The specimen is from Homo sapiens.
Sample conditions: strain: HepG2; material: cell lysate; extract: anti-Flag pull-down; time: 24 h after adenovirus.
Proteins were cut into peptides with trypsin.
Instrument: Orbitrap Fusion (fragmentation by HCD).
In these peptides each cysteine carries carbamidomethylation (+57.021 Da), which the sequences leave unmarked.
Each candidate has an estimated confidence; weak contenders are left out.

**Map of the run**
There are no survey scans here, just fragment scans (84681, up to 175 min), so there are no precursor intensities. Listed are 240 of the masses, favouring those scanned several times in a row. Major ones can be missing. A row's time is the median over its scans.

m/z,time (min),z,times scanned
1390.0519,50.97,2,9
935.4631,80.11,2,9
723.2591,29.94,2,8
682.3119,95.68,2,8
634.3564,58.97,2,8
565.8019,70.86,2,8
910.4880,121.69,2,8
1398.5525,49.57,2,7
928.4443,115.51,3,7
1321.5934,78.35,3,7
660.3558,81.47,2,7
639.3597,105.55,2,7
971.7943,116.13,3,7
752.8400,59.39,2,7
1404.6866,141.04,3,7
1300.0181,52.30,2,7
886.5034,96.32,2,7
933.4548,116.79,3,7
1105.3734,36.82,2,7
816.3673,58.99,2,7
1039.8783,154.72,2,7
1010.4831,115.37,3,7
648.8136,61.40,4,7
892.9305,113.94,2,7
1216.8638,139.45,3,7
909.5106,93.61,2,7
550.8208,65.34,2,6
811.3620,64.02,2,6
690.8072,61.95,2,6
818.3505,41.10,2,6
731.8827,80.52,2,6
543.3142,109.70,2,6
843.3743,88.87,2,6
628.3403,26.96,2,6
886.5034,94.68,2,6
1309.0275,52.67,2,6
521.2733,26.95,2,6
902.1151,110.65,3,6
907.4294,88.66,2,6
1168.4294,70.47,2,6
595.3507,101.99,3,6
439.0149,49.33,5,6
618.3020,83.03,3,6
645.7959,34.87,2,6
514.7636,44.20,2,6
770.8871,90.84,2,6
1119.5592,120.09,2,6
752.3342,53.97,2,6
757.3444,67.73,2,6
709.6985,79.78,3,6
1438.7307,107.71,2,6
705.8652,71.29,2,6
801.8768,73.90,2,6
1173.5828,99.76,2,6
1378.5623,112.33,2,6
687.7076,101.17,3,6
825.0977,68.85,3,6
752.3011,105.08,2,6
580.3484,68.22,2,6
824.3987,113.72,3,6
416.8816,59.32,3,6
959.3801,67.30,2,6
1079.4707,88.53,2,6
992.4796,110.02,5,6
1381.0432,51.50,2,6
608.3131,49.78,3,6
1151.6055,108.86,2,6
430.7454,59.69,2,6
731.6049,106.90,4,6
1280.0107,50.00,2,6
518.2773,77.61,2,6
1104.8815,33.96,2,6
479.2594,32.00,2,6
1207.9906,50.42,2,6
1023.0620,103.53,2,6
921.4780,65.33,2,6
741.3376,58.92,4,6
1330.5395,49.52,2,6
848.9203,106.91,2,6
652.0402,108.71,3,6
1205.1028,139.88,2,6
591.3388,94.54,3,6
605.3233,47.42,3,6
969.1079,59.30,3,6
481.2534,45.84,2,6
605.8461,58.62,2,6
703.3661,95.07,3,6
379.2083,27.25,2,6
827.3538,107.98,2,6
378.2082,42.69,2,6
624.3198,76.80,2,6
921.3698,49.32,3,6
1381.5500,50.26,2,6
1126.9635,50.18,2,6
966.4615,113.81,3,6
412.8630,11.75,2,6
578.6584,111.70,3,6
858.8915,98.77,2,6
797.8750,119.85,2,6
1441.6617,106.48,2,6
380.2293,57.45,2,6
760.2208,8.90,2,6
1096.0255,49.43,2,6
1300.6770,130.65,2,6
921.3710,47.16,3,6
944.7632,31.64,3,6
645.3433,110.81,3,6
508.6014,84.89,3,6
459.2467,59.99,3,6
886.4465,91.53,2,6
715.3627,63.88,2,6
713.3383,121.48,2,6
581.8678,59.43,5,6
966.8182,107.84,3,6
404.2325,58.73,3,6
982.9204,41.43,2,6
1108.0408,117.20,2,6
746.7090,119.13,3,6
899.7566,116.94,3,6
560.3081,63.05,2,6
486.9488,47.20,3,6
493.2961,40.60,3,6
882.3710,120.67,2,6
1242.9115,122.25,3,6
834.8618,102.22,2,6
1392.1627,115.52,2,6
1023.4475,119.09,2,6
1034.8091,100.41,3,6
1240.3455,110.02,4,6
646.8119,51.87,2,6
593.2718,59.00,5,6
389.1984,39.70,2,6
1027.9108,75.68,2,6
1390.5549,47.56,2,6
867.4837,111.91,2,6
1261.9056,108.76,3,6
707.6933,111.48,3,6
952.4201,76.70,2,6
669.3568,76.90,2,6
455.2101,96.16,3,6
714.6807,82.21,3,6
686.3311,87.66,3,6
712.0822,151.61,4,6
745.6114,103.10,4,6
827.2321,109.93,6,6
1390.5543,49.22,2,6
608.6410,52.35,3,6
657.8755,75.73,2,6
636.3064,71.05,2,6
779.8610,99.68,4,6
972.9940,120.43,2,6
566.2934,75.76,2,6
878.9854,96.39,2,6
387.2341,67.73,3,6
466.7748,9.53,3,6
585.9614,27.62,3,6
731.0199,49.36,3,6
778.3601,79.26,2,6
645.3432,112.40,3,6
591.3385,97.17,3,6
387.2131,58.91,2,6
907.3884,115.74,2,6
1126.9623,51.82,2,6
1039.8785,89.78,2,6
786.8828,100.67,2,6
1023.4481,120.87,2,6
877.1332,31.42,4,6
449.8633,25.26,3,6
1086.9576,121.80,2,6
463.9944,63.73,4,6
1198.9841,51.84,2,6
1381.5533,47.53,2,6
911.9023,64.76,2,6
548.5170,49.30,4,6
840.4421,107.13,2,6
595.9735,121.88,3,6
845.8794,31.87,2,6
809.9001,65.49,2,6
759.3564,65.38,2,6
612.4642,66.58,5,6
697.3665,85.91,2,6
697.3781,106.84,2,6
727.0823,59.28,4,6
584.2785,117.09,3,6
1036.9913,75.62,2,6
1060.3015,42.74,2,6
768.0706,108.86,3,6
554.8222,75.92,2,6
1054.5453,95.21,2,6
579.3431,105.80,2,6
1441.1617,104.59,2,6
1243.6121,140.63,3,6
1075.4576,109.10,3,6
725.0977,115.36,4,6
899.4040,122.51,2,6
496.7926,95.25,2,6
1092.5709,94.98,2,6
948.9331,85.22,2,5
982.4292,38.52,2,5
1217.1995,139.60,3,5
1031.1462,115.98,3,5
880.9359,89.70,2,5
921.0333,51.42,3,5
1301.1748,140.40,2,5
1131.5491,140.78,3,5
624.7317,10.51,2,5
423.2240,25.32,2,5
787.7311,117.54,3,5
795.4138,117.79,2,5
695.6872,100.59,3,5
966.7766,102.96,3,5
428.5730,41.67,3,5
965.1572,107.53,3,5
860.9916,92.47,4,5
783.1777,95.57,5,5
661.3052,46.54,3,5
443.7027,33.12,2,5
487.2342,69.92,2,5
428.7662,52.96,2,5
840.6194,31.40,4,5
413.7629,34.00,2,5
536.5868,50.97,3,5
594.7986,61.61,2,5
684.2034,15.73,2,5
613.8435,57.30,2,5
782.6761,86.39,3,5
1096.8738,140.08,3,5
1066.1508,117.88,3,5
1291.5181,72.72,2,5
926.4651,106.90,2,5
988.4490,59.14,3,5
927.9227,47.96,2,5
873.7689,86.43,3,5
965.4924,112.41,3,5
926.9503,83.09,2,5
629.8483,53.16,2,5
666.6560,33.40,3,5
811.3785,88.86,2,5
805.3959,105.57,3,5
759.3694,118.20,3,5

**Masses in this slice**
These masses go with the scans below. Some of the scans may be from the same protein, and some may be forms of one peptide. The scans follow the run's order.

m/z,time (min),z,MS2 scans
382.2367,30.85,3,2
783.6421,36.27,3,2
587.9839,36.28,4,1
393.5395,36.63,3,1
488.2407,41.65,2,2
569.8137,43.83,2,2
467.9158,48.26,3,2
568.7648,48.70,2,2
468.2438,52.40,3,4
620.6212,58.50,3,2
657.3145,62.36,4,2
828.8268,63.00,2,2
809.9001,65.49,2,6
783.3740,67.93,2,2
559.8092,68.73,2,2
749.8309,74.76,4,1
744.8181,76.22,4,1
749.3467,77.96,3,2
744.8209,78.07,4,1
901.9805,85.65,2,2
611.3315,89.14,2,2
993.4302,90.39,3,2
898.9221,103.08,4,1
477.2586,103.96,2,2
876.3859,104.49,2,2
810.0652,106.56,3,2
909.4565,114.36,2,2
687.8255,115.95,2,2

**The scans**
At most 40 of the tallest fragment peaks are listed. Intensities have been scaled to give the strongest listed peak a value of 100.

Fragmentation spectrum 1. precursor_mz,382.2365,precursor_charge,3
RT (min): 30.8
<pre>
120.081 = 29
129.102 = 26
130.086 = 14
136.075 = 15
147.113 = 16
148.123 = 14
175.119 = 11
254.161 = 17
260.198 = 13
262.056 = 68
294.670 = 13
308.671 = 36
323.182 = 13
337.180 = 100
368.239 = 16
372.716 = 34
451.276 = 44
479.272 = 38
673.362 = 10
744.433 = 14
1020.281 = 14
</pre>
Top candidate: RPPQHGVLLK (0.99)
Source protein: Extracellular matrix organizing protein FRAS1 (FRAS1, Q86XX4)
Labelled peaks: y1-H2O = 129.102, y1-NH3 = 130.086, y1 = 147.113, b2 = 254.161, y2 = 260.198, b5²⁺ = 308.671, b6²⁺ = 337.180, a4 = 451.276, b4 = 479.272, b6 = 673.362

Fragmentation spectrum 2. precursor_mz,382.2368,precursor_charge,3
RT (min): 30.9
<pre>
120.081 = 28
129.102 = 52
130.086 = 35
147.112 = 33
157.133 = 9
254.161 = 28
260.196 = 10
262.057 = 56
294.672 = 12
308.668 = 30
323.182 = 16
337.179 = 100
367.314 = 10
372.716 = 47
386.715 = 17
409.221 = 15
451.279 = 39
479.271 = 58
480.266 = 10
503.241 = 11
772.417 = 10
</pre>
Same precursor as scan 1 and at about the same time. Recurring here: scan 1's b2, b4, b5²⁺, b6²⁺, y1 and y2.
Top candidate: RPPQHGVLLK (0.99)
Source protein: Extracellular matrix organizing protein FRAS1 (FRAS1, Q86XX4)
Labelled peaks: y1-H2O = 129.102, y1-NH3 = 130.086, y1 = 147.112, b2 = 254.161, y2 = 260.196, b5²⁺ = 308.668, b6²⁺ = 337.179, b7²⁺ = 386.715, a4 = 451.279, b4 = 479.271, b7 = 772.417

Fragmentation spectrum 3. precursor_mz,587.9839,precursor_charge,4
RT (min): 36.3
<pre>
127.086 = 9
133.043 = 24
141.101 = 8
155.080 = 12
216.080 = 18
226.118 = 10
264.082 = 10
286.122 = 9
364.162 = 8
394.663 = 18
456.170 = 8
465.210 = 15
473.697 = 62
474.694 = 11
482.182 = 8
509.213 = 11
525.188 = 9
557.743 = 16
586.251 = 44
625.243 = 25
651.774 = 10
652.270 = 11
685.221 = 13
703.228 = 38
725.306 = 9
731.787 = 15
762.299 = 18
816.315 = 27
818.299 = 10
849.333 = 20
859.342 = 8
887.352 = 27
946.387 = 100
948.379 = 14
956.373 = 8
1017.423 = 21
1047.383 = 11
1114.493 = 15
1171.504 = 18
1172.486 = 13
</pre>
Top candidate: ACHSSCLACMGPAPSHCTGCK (0.99)
Source protein: Extracellular matrix organizing protein FRAS1 (FRAS1, Q86XX4)
Labelled peaks: internal-GP-CO = 127.086, C(cam) immonium = 133.043, internal-GP = 155.080, internal-GPA = 226.118, internal-MGP = 286.122, y3 = 364.162, b4 = 456.170, y4 = 465.210, y8²⁺ = 473.697, internal-PSHC = 482.182, y9²⁺ = 509.213, b5-H2O = 525.188, y10²⁺ = 557.743, y11²⁺ = 586.251, y5 = 625.243, y12²⁺ = 651.774, y12²⁺+i = 652.270, b6-H2O = 685.221, b6 = 703.228, y13²⁺ = 731.787, y6 = 762.299, b7 = 816.315, y7 = 849.333, b8 = 887.352, y8 = 946.387, y9 = 1017.423, b9 = 1047.383, y10 = 1114.493, y11 = 1171.504

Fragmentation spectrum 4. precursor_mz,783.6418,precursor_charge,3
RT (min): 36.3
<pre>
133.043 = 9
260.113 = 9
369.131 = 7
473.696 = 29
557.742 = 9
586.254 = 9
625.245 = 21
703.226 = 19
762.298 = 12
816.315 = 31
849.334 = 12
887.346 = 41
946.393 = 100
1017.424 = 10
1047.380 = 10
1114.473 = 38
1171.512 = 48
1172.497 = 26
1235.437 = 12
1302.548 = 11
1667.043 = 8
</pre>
The same neutral mass as scan 3, in a different charge state and at about the same time. Recurring here: scan 3's y7, y8, y8²⁺, y9, y10, y10²⁺, y11 and y11²⁺.
Top candidate: ACHSSCLACMGPAPSHCTGCK (0.99)
Source protein: Extracellular matrix organizing protein FRAS1 (FRAS1, Q86XX4)
Labelled peaks: C(cam) immonium = 133.043, b3 = 369.131, y8²⁺ = 473.696, y10²⁺ = 557.742, y11²⁺ = 586.254, y5 = 625.245, b6 = 703.226, y6 = 762.298, b7 = 816.315, y7 = 849.334, b8 = 887.346, y8 = 946.393, y9 = 1017.424, b9 = 1047.380, y10 = 1114.473, y11 = 1171.512, b11 = 1235.437, y12 = 1302.548

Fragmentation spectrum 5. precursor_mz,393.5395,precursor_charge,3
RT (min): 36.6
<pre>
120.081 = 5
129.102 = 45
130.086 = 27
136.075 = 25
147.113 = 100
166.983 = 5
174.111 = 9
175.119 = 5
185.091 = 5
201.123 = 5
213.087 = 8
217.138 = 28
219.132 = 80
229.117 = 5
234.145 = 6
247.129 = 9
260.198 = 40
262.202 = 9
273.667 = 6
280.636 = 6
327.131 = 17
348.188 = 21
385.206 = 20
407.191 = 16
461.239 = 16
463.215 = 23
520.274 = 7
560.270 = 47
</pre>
Top candidate: YKDLVPDNSK (0.99)
Source protein: RNA transcription, translation and transport factor protein (RTRAF, Q9Y224)
Labelled peaks: y1-H2O = 129.102, y1-NH3 = 130.086, Y immonium = 136.075, y1 = 147.113, internal-PD-CO = 185.091, internal-DL-CO = 201.123, internal-PD = 213.087, internal-DL = 229.117, y2 = 234.145, y5²⁺ = 280.636, internal-PDN = 327.131, y3 = 348.188, b3 = 407.191, y4 = 463.215, b4 = 520.274, y5 = 560.270

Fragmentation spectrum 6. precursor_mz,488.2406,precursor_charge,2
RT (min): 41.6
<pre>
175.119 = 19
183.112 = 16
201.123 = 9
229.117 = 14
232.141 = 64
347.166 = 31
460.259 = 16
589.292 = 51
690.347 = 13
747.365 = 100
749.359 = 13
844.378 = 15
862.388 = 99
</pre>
Top candidate: LDGTEIN(deam)GR (0.99)
Source protein: Serine/arginine-rich splicing factor 6 (SRSF6, Q13247)
Labelled peaks: y1 = 175.119, a2 = 201.123, b2 = 229.117, y2 = 232.141, y3 = 347.166, y4 = 460.259, y5 = 589.292, y6 = 690.347, y7 = 747.365, y8-H2O = 844.378, y8 = 862.388

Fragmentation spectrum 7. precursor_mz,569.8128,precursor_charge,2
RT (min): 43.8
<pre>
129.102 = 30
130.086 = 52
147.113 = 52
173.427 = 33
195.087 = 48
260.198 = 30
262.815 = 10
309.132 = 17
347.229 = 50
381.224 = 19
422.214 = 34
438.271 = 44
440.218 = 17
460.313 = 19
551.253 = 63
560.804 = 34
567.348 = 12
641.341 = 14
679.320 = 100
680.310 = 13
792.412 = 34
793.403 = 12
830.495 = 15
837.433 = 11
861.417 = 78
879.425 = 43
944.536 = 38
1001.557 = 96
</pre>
Top candidate: HGNLEQISIK (0.99)
Source protein: Extracellular matrix organizing protein FRAS1 (FRAS1, Q86XX4)
Labelled peaks: y1-H2O = 129.102, y1-NH3 = 130.086, y1 = 147.113, b2 = 195.087, y2 = 260.198, b3 = 309.132, y3 = 347.229, b4 = 422.214, b8²⁺ = 440.218, y4 = 460.313, b5 = 551.253, prec-H2O²⁺ = 560.804, b6 = 679.320, b7 = 792.412, y7 = 830.495, b8-H2O = 861.417, b8 = 879.425, y8 = 944.536, y9 = 1001.557

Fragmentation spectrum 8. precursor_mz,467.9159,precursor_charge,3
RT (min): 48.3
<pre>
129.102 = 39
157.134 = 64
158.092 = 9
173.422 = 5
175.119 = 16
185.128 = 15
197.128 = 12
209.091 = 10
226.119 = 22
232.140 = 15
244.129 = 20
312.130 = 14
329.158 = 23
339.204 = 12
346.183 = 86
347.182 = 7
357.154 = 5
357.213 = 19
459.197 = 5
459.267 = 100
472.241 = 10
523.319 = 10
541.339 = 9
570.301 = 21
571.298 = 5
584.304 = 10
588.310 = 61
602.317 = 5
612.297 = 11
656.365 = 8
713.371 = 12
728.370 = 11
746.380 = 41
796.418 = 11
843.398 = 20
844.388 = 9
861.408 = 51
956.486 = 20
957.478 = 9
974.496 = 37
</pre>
Top candidate: ALDKLDGTEINGR (0.99)
Source protein: Serine/arginine-rich splicing factor 6 (SRSF6, Q13247)
Labelled peaks: a2 = 157.134, y1-NH3 = 158.092, y1 = 175.119, b2 = 185.128, y2 = 232.140, internal-DK = 244.129, y3-NH3 = 329.158, y3 = 346.183, internal-LDK = 357.213, y4 = 459.267, b9²⁺ = 472.241, b5-H2O = 523.319, b5 = 541.339, y5-H2O = 570.301, y5 = 588.310, b6 = 656.365, y7-H2O = 728.370, y7 = 746.380, b8-H2O = 796.418, y8-H2O = 843.398, y8-NH3 = 844.388, y8 = 861.408, y9-H2O = 956.486, y9 = 974.496

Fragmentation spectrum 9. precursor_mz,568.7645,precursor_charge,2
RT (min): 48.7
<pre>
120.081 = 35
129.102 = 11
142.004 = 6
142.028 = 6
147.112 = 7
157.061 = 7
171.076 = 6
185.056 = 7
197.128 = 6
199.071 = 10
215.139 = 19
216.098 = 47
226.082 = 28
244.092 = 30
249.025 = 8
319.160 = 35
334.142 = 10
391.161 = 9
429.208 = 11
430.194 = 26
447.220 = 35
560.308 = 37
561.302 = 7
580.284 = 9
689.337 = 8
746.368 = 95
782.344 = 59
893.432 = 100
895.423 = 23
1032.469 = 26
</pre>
Top candidate: NEFGEIQGDK (0.99)
Source protein: Protein-glutamine gamma-glutamyltransferase 2 (TGM2, P21980)
Labelled peaks: F immonium = 120.081, y1-H2O = 129.102, y1 = 147.112, a2 = 216.098, b2-H2O = 226.082, b2 = 244.092, y3 = 319.160, b3 = 391.161, y4-H2O = 429.208, y4-NH3 = 430.194, y4 = 447.220, y5 = 560.308, y6 = 689.337, y7 = 746.368, y8 = 893.432

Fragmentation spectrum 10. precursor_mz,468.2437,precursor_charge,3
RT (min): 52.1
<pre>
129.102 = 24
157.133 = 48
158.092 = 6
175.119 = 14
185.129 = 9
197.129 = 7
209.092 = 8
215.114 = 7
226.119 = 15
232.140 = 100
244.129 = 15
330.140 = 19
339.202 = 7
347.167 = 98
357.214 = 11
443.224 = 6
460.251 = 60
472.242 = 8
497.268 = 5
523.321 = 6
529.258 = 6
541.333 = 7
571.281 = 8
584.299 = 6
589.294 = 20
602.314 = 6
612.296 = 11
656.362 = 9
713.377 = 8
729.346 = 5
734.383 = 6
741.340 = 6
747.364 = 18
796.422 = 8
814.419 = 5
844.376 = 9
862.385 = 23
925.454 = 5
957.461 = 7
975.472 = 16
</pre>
Compared with scan 8, this peptide measures about 0.98 Da heavier. Shared peaks include that scan's b2, b5, b6, b9²⁺, y1 and y2. Shifted by that mass: scan 8's y3 to 347.167, y4 to 460.251, y5 to 589.294, y7 to 747.364, y8 to 862.385.
Top candidate: ALDKLDGTEIN(deam)GR (0.99)
Source protein: Serine/arginine-rich splicing factor 6 (SRSF6, Q13247)
Labelled peaks: a2 = 157.133, y1-NH3 = 158.092, y1 = 175.119, b2 = 185.129, y2-NH3 = 215.114, y2 = 232.140, internal-DK = 244.129, y3-NH3 = 330.140, y3 = 347.167, internal-LDK = 357.214, y4-NH3 = 443.224, y4 = 460.251, b9²⁺ = 472.242, b5-H2O = 523.321, b5 = 541.333, y5-H2O = 571.281, y5 = 589.294, b6 = 656.362, b7 = 713.377, y7-H2O = 729.346, y7 = 747.364, b8-H2O = 796.422, y8-H2O = 844.376, y8 = 862.385, b9-H2O = 925.454, y9-H2O = 957.461, y9 = 975.472

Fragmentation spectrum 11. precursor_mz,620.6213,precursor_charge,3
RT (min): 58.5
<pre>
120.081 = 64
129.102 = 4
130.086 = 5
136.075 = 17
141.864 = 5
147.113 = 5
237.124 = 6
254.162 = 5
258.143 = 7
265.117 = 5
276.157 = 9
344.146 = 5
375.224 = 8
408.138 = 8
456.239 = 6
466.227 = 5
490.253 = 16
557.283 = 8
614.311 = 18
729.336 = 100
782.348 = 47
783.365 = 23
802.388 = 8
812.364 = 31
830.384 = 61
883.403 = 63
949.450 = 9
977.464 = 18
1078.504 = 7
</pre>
Top candidate: RPMATGDTFTYEDVEK (0.99)
Source protein: Extracellular matrix organizing protein FRAS1 (FRAS1, Q86XX4)
Labelled peaks: F immonium = 120.081, y1-H2O = 129.102, y1-NH3 = 130.086, Y immonium = 136.075, y1 = 147.113, internal-TY-CO = 237.124, b2 = 254.162, y2-H2O = 258.143, internal-TY = 265.117, y2 = 276.157, internal-EDV = 344.146, y3 = 375.224, internal-YED = 408.138, b4 = 456.239, y4 = 490.253, b5 = 557.283, b6 = 614.311, b7 = 729.336, y6 = 782.348, a8 = 802.388, b8-H2O = 812.364, b8 = 830.384, y7 = 883.403, b9 = 977.464, b10 = 1078.504

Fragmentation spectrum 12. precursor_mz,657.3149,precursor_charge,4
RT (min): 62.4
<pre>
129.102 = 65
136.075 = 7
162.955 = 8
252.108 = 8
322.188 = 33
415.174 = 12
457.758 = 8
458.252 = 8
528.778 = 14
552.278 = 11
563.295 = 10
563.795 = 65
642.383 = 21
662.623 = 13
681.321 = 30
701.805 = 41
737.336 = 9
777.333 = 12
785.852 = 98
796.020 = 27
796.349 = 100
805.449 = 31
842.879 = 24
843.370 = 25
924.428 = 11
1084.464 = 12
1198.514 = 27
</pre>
Top candidate: KLTALDYHNPAGFNCKDETEFR (0.99)
Source protein: RNA transcription, translation and transport factor protein (RTRAF, Q9Y224)
Labelled peaks: Y immonium = 136.075, internal-HN = 252.108, y2 = 322.188, internal-YHN = 415.174, b9²⁺ = 528.778, y4 = 552.278, b6 = 642.383, y5 = 681.321, y11²⁺ = 701.805, y12²⁺ = 737.336, y13-NH3²⁺ = 777.333, y13²⁺ = 785.852, y6 = 796.349, b7 = 805.449, y14²⁺ = 842.879, y8 = 1084.464, y9 = 1198.514

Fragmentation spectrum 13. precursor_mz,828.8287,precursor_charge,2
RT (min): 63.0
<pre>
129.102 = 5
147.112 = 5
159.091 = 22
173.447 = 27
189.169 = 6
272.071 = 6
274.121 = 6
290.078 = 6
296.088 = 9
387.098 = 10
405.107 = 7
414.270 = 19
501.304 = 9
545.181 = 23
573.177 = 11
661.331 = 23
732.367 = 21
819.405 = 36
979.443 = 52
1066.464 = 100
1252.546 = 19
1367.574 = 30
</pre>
Top candidate: ECDWSCSACSGPLK (0.99)
Source protein: Extracellular matrix organizing protein FRAS1 (FRAS1, Q86XX4)
Labelled peaks: y1-H2O = 129.102, y1 = 147.112, W immonium = 159.091, b2-H2O = 272.071, b2 = 290.078, b3-H2O = 387.098, b3 = 405.107, y4 = 414.270, y5 = 501.304, b4-H2O = 573.177, y6 = 661.331, y7 = 732.367, y8 = 819.405, y9 = 979.443, y10 = 1066.464, y11 = 1252.546, y12 = 1367.574

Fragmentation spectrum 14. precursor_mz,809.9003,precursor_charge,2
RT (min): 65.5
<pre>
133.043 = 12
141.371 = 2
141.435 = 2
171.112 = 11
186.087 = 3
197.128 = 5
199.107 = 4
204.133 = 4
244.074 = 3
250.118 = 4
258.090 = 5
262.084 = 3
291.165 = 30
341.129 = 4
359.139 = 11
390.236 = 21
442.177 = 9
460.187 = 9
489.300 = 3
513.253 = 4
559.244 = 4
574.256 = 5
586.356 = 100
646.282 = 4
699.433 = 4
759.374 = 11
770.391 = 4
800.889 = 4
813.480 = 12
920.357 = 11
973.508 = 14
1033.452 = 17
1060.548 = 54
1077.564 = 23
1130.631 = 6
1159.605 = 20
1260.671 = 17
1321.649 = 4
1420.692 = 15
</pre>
Top candidate: TPCTVSCNIPVVSGK (0.99)
Source protein: Fibrinogen beta chain (FGB, P02675)
Labelled peaks: C(cam) immonium = 133.043, a2 = 171.112, internal-PV = 197.128, b2 = 199.107, y2 = 204.133, internal-CT-H2O = 244.074, internal-PC = 258.090, internal-CT = 262.084, y3 = 291.165, b3-H2O = 341.129, b3 = 359.139, y4 = 390.236, b4-H2O = 442.177, b4 = 460.187, y5 = 489.300, b5 = 559.244, y6 = 586.356, b6 = 646.282, y7 = 699.433, y14²⁺ = 759.374, prec-H2O²⁺ = 800.889, y8 = 813.480, b8 = 920.357, y9 = 973.508, b9 = 1033.452, y10 = 1060.548, y11 = 1159.605, y12 = 1260.671, y13 = 1420.692

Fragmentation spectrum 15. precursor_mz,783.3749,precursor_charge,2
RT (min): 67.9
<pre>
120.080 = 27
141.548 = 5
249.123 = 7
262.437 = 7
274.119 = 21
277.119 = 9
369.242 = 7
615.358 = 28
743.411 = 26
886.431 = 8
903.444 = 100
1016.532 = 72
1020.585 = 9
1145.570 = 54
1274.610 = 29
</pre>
Top candidate: GSFEELCQNQVVR (0.99)
Source protein: Long-chain-fatty-acid--CoA ligase 5 (ACSL5, Q9ULC5)
Labelled peaks: F immonium = 120.080, internal-FE-CO = 249.123, b3-H2O = 274.119, internal-FE = 277.119, y5 = 615.358, y6 = 743.411, y7-NH3 = 886.431, y7 = 903.444, y8 = 1016.532, y9 = 1145.570, y10 = 1274.610

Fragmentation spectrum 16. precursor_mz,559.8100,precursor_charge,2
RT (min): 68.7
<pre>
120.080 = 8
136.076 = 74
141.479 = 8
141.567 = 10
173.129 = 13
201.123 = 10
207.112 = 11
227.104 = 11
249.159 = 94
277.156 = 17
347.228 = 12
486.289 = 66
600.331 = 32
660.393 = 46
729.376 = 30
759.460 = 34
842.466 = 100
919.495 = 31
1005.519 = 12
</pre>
Top candidate: LYLENPEIK (0.99)
Source protein: Protein-glutamine gamma-glutamyltransferase 2 (TGM2, P21980)
Labelled peaks: Y immonium = 136.076, internal-PE = 227.104, a2 = 249.159, b2 = 277.156, y4 = 486.289, y5 = 600.331, y6 = 729.376, y7 = 842.466, y8 = 1005.519

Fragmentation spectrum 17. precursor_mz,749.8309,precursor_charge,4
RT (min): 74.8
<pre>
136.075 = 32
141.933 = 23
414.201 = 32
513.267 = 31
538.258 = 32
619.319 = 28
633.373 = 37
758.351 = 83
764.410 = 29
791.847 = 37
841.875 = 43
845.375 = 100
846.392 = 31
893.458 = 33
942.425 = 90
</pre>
Top candidate: CQNAHYLLLGDHCVPDCPSGYYAER via the M+1 peak (0.60)
Source protein: Extracellular matrix organizing protein FRAS1 (FRAS1, Q86XX4), if the peptide is right
Labelled peaks: Y immonium = 136.075, y4 = 538.258, y6 = 758.351, b13²⁺ = 791.847, y7 = 845.375, y8 = 942.425

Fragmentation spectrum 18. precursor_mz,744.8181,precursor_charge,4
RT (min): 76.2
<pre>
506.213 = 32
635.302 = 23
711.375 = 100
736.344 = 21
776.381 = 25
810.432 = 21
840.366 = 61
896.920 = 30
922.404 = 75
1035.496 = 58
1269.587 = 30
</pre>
Top candidate: QCHGPLESDCISCYPHISLTN(deam)GNCR (0.80)
Source protein: Extracellular matrix organizing protein FRAS1 (FRAS1, Q86XX4), if the peptide is right
Labelled peaks: y4 = 506.213, y11²⁺ = 635.302, y14²⁺ = 840.366, y15²⁺ = 896.920, y8 = 922.404, y9 = 1035.496, y11 = 1269.587

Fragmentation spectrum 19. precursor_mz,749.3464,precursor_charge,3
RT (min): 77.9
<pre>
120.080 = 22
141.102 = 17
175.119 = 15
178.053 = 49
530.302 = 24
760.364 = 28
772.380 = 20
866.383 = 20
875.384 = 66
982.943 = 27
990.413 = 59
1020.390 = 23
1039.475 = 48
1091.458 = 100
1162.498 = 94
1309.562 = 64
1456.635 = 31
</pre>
Top candidate: APLSFHHFFATDDDDNLQR (0.99)
Source protein: Extracellular matrix organizing protein FRAS1 (FRAS1, Q86XX4)
Labelled peaks: F immonium = 120.080, a2 = 141.102, y1 = 175.119, y4 = 530.302, y6 = 760.364, b7-H2O = 772.380, y7 = 875.384, y16²⁺ = 982.943, y8 = 990.413, y17²⁺ = 1039.475, y9 = 1091.458, y10 = 1162.498, y11 = 1309.562, y12 = 1456.635

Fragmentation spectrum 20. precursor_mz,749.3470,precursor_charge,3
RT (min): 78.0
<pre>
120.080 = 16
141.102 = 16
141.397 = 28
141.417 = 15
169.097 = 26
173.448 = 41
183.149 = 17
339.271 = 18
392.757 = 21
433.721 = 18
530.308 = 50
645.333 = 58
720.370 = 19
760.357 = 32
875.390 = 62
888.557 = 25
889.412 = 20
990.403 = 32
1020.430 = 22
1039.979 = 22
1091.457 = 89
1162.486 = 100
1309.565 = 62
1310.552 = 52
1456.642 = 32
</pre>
The same precursor as scan 19 and at about the same time. Recurring here: that scan's y4, y6, y7, y8, y9, y10, y11 and y12.
Top candidate: APLSFHHFFATDDDDNLQR (0.99)
Source protein: Extracellular matrix organizing protein FRAS1 (FRAS1, Q86XX4)
Labelled peaks: F immonium = 120.080, a2 = 141.102, b2 = 169.097, y4 = 530.308, y5 = 645.333, y6 = 760.357, y7 = 875.390, y8 = 990.403, y9 = 1091.457, y10 = 1162.486, y11 = 1309.565, y12 = 1456.642

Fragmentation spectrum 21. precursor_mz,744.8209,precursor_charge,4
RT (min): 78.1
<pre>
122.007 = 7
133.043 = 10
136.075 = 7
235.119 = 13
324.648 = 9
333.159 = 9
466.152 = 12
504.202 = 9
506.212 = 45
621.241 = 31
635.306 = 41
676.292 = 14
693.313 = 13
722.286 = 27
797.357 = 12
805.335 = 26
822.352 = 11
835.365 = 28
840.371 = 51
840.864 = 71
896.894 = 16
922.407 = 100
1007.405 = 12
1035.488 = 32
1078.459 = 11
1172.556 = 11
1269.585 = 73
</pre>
Top candidate: QCHGPLESDCISCYPHISLTN(deam)GNCR (0.99)
Source protein: Extracellular matrix organizing protein FRAS1 (FRAS1, Q86XX4)
Labelled peaks: C(cam) immonium = 133.043, Y immonium = 136.075, internal-PH = 235.119, b4-NH3 = 466.152, b9-NH3²⁺ = 504.202, y4 = 506.212, y5 = 621.241, y11²⁺ = 635.306, b6-NH3 = 676.292, b6 = 693.313, y6 = 722.286, b7-NH3 = 805.335, b7 = 822.352, y7 = 835.365, y14²⁺ = 840.371, y15²⁺ = 896.894, y8 = 922.407, b9-NH3 = 1007.405, y9 = 1035.488, y10 = 1172.556, y11 = 1269.585

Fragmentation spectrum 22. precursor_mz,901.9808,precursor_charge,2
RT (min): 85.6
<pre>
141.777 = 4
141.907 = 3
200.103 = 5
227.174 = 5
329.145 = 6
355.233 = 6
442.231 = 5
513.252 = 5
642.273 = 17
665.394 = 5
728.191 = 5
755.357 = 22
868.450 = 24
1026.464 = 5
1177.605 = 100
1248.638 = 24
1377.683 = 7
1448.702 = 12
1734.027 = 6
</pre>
Top candidate: ILQAEAPGASAEEIIYK (0.90)
Source protein: Extracellular matrix organizing protein FRAS1 (FRAS1, Q86XX4)
Labelled peaks: internal-QA = 200.103, b2 = 227.174, internal-QAE = 329.145, b3 = 355.233, internal-LQAE = 442.231, y5 = 665.394, y11 = 1177.605, y12 = 1248.638, y13 = 1377.683, y14 = 1448.702

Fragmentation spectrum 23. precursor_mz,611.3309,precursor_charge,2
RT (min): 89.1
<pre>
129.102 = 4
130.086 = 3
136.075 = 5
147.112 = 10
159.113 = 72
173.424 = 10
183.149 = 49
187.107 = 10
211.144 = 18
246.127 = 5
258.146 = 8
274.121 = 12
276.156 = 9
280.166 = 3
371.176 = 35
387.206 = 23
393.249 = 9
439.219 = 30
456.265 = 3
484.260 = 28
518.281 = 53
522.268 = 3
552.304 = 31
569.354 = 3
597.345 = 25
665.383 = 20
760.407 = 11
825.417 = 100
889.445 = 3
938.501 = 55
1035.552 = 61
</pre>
Top candidate: SVPLCILYEK (0.99)
Source protein: Protein-glutamine gamma-glutamyltransferase 2 (TGM2, P21980)
Labelled peaks: y1-H2O = 129.102, y1-NH3 = 130.086, Y immonium = 136.075, y1 = 147.112, a2 = 159.113, internal-PL-CO = 183.149, b2 = 187.107, internal-PL = 211.144, internal-LC-CO = 246.127, y2-H2O = 258.146, internal-LC = 274.121, y2 = 276.156, internal-PLC = 371.176, internal-LCI = 387.206, y3 = 439.219, internal-PLCI = 484.260, y8²⁺ = 518.281, y4 = 552.304, internal-PLCIL = 597.345, y5 = 665.383, internal-PLCILY = 760.407, y6 = 825.417, y7 = 938.501, y8 = 1035.552

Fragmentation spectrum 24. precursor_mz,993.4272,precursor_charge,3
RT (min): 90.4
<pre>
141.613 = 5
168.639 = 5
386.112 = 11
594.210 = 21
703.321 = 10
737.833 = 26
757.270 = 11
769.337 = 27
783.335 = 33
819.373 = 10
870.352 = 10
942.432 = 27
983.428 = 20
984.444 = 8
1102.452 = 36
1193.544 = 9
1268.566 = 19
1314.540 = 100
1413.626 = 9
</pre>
Top candidate: CQN(-nh3)AHYLLLGDHCVPDCPSGYYAER (0.25); else CQ(-nh3)NAHYLLLGDHCVPDCPSGYYAER (0.15)
The doubt is over which residue is modified.
Source protein: Extracellular matrix organizing protein FRAS1 (FRAS1, Q86XX4), if the peptide is right
Labelled peaks under the best match: b3 = 386.112, b5 = 594.210, b12²⁺ = 703.321, b6 = 757.270, b13²⁺ = 783.335, b7 = 870.352, y8 = 942.432, b8 = 983.428, y9 = 1102.452, b11 = 1268.566, y11 = 1314.540, y12 = 1413.626

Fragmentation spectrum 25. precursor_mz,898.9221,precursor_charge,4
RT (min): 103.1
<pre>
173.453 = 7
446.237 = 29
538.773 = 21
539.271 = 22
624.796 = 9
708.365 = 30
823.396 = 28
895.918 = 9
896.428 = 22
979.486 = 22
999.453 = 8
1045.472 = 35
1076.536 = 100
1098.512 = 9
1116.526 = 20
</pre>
Top candidate: HGTDLSTFASVWCATRPSDPASATPGVDYVPSSR (0.60)
Source protein: Extracellular matrix organizing protein FRAS1 (FRAS1, Q86XX4), if the peptide is right
Labelled peaks: y4 = 446.237, y10²⁺ = 538.773, y10²⁺+i = 539.271, y6 = 708.365, y7 = 823.396, b16²⁺ = 895.918, y9 = 979.486, b10-H2O = 999.453, b19²⁺ = 1045.472, y10 = 1076.536, b11-H2O = 1098.512, b11 = 1116.526

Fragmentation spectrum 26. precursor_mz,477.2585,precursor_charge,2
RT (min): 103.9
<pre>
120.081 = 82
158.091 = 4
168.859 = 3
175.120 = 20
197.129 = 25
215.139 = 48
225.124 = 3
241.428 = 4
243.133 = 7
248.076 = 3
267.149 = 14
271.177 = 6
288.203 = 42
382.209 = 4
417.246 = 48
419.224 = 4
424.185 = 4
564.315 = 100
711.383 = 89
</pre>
Top candidate: ELFFELR (0.99)
Source protein: Extracellular matrix organizing protein FRAS1 (FRAS1, Q86XX4)
Labelled peaks: F immonium = 120.081, y1-NH3 = 158.091, y1 = 175.120, a2 = 215.139, b2-H2O = 225.124, b2 = 243.133, y2-NH3 = 271.177, y2 = 288.203, y3 = 417.246, internal-FFE = 424.185, y4 = 564.315, y5 = 711.383

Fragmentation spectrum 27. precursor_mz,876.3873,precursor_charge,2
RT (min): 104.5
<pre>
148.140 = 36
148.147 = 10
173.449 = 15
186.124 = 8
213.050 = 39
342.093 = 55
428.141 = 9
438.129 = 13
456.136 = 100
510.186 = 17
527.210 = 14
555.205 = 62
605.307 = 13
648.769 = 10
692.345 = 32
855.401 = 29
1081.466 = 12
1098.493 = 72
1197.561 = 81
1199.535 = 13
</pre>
Top candidate: DN(-nh3)ENVVNEYSSELEK (0.75)
Source protein: Fibrinogen beta chain (FGB, P02675), if the peptide is right
Labelled peaks: b2 = 213.050, b3 = 342.093, a4 = 428.141, b4-H2O = 438.129, b4 = 456.136, a5 = 527.210, b5 = 555.205, y5 = 605.307, y6 = 692.345, y7 = 855.401, y9-NH3 = 1081.466, y9 = 1098.493, y10 = 1197.561

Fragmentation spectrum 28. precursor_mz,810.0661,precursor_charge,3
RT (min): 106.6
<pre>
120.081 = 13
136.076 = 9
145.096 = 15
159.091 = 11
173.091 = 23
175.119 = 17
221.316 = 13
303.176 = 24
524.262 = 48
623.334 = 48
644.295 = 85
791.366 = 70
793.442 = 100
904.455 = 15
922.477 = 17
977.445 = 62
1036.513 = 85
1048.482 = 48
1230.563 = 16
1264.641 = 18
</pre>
Top candidate: TATPTSTFTQQDINEGIVWYR (0.90)
Source protein: Extracellular matrix organizing protein FRAS1 (FRAS1, Q86XX4)
Labelled peaks: F immonium = 120.081, Y immonium = 136.076, a2 = 145.096, W immonium = 159.091, b2 = 173.091, y1 = 175.119, y3 = 524.262, y4 = 623.334, y6 = 793.442, y7-H2O = 904.455, y7 = 922.477, b10 = 1036.513, y10 = 1264.641

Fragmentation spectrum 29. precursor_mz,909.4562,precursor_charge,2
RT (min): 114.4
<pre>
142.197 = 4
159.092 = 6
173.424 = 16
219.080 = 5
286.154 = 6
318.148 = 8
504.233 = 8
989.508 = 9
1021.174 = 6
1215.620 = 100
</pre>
Top candidate: SMVWVPEGGMLQITNR (0.90)
Source protein: Extracellular matrix organizing protein FRAS1 (FRAS1, Q86XX4)
Labelled peaks: W immonium = 159.092, b2 = 219.080, internal-VW = 286.154, b3 = 318.148, b4 = 504.233, y9 = 989.508, y11 = 1215.620

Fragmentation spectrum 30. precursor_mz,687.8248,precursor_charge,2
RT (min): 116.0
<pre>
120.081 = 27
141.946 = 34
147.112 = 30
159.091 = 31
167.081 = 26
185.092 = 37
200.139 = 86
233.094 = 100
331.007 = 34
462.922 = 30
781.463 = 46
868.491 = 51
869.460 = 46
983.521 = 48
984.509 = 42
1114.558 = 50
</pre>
Top candidate: EMMDSFQFLVK (0.99)
Source protein: Extracellular matrix organizing protein FRAS1 (FRAS1, Q86XX4)
Labelled peaks: F immonium = 120.081, y1 = 147.112, a2 = 233.094, y6 = 781.463, y7 = 868.491, y8 = 983.521, y9 = 1114.558

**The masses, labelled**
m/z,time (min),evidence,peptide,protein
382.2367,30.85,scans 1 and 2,RPPQHGVLLK,FRAS1
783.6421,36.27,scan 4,ACHSSCLACMGPAPSHCTGCK,FRAS1
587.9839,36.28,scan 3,ACHSSCLACMGPAPSHCTGCK,FRAS1
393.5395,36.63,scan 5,YKDLVPDNSK,RTRAF
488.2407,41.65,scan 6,LDGTEIN(deam)GR,SRSF6
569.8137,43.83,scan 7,HGNLEQISIK,FRAS1
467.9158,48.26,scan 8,ALDKLDGTEINGR,SRSF6
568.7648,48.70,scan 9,NEFGEIQGDK,TGM2
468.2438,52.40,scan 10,ALDKLDGTEIN(deam)GR,SRSF6
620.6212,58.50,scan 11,RPMATGDTFTYEDVEK,FRAS1
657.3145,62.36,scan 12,KLTALDYHNPAGFNCKDETEFR,RTRAF
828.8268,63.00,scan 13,ECDWSCSACSGPLK,FRAS1
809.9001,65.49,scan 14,TPCTVSCNIPVVSGK,FGB
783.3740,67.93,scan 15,GSFEELCQNQVVR,ACSL5
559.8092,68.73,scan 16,LYLENPEIK,TGM2
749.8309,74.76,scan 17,CQNAHYLLLGDHCVPDCPSGYYAER via the M+1 peak (uncertain),"FRAS1, if the peptide is right"
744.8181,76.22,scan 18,QCHGPLESDCISCYPHISLTN(deam)GNCR (uncertain),"FRAS1, if the peptide is right"
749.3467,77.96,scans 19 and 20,APLSFHHFFATDDDDNLQR,FRAS1
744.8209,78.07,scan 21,QCHGPLESDCISCYPHISLTN(deam)GNCR,FRAS1
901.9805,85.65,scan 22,ILQAEAPGASAEEIIYK,FRAS1
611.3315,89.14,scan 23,SVPLCILYEK,TGM2
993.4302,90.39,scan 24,CQN(-nh3)AHYLLLGDHCVPDCPSGYYAER (only a guess),"FRAS1, if the peptide is right"
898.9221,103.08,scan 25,HGTDLSTFASVWCATRPSDPASATPGVDYVPSSR (uncertain),"FRAS1, if the peptide is right"
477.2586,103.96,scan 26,ELFFELR,FRAS1
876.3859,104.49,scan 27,DN(-nh3)ENVVNEYSSELEK (uncertain),"FGB, if the peptide is right"
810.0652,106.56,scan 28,TATPTSTFTQQDINEGIVWYR,FRAS1
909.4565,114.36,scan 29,SMVWVPEGGMLQITNR,FRAS1
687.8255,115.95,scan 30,EMMDSFQFLVK,FRAS1

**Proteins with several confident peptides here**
- Scans 1, 2, 3, 4, 7, 11, 13, 19, 20, 21, 22, 26, 28, 29 and 30: 12 peptides of Extracellular matrix organizing protein FRAS1 (FRAS1, Q86XX4). These scans cover residues 654-674, 767-791, 957-970, 1336-1368, 1402-1422, 1629-1645, 1652-1667, 1850-1868, 2132-2141 and 2526-2536 of its 4008 residues. Scans 17, 18, 24 and 25 may belong here too.
- Scans 5 and 12: 2 peptides of RNA transcription, translation and transport factor protein (RTRAF, Q9Y224). These scans cover residues 5-26 and 99-108 of its 244 residues.
- Scans 6, 8 and 10: 2 peptides of Serine/arginine-rich splicing factor 6 (SRSF6, Q13247). These scans cover residues 162-174 of its 344 residues.
- Scans 9, 16 and 23: 3 peptides of Protein-glutamine gamma-glutamyltransferase 2 (TGM2, P21980). These scans cover residues 318-327, 541-550 and 582-590 of its 687 residues.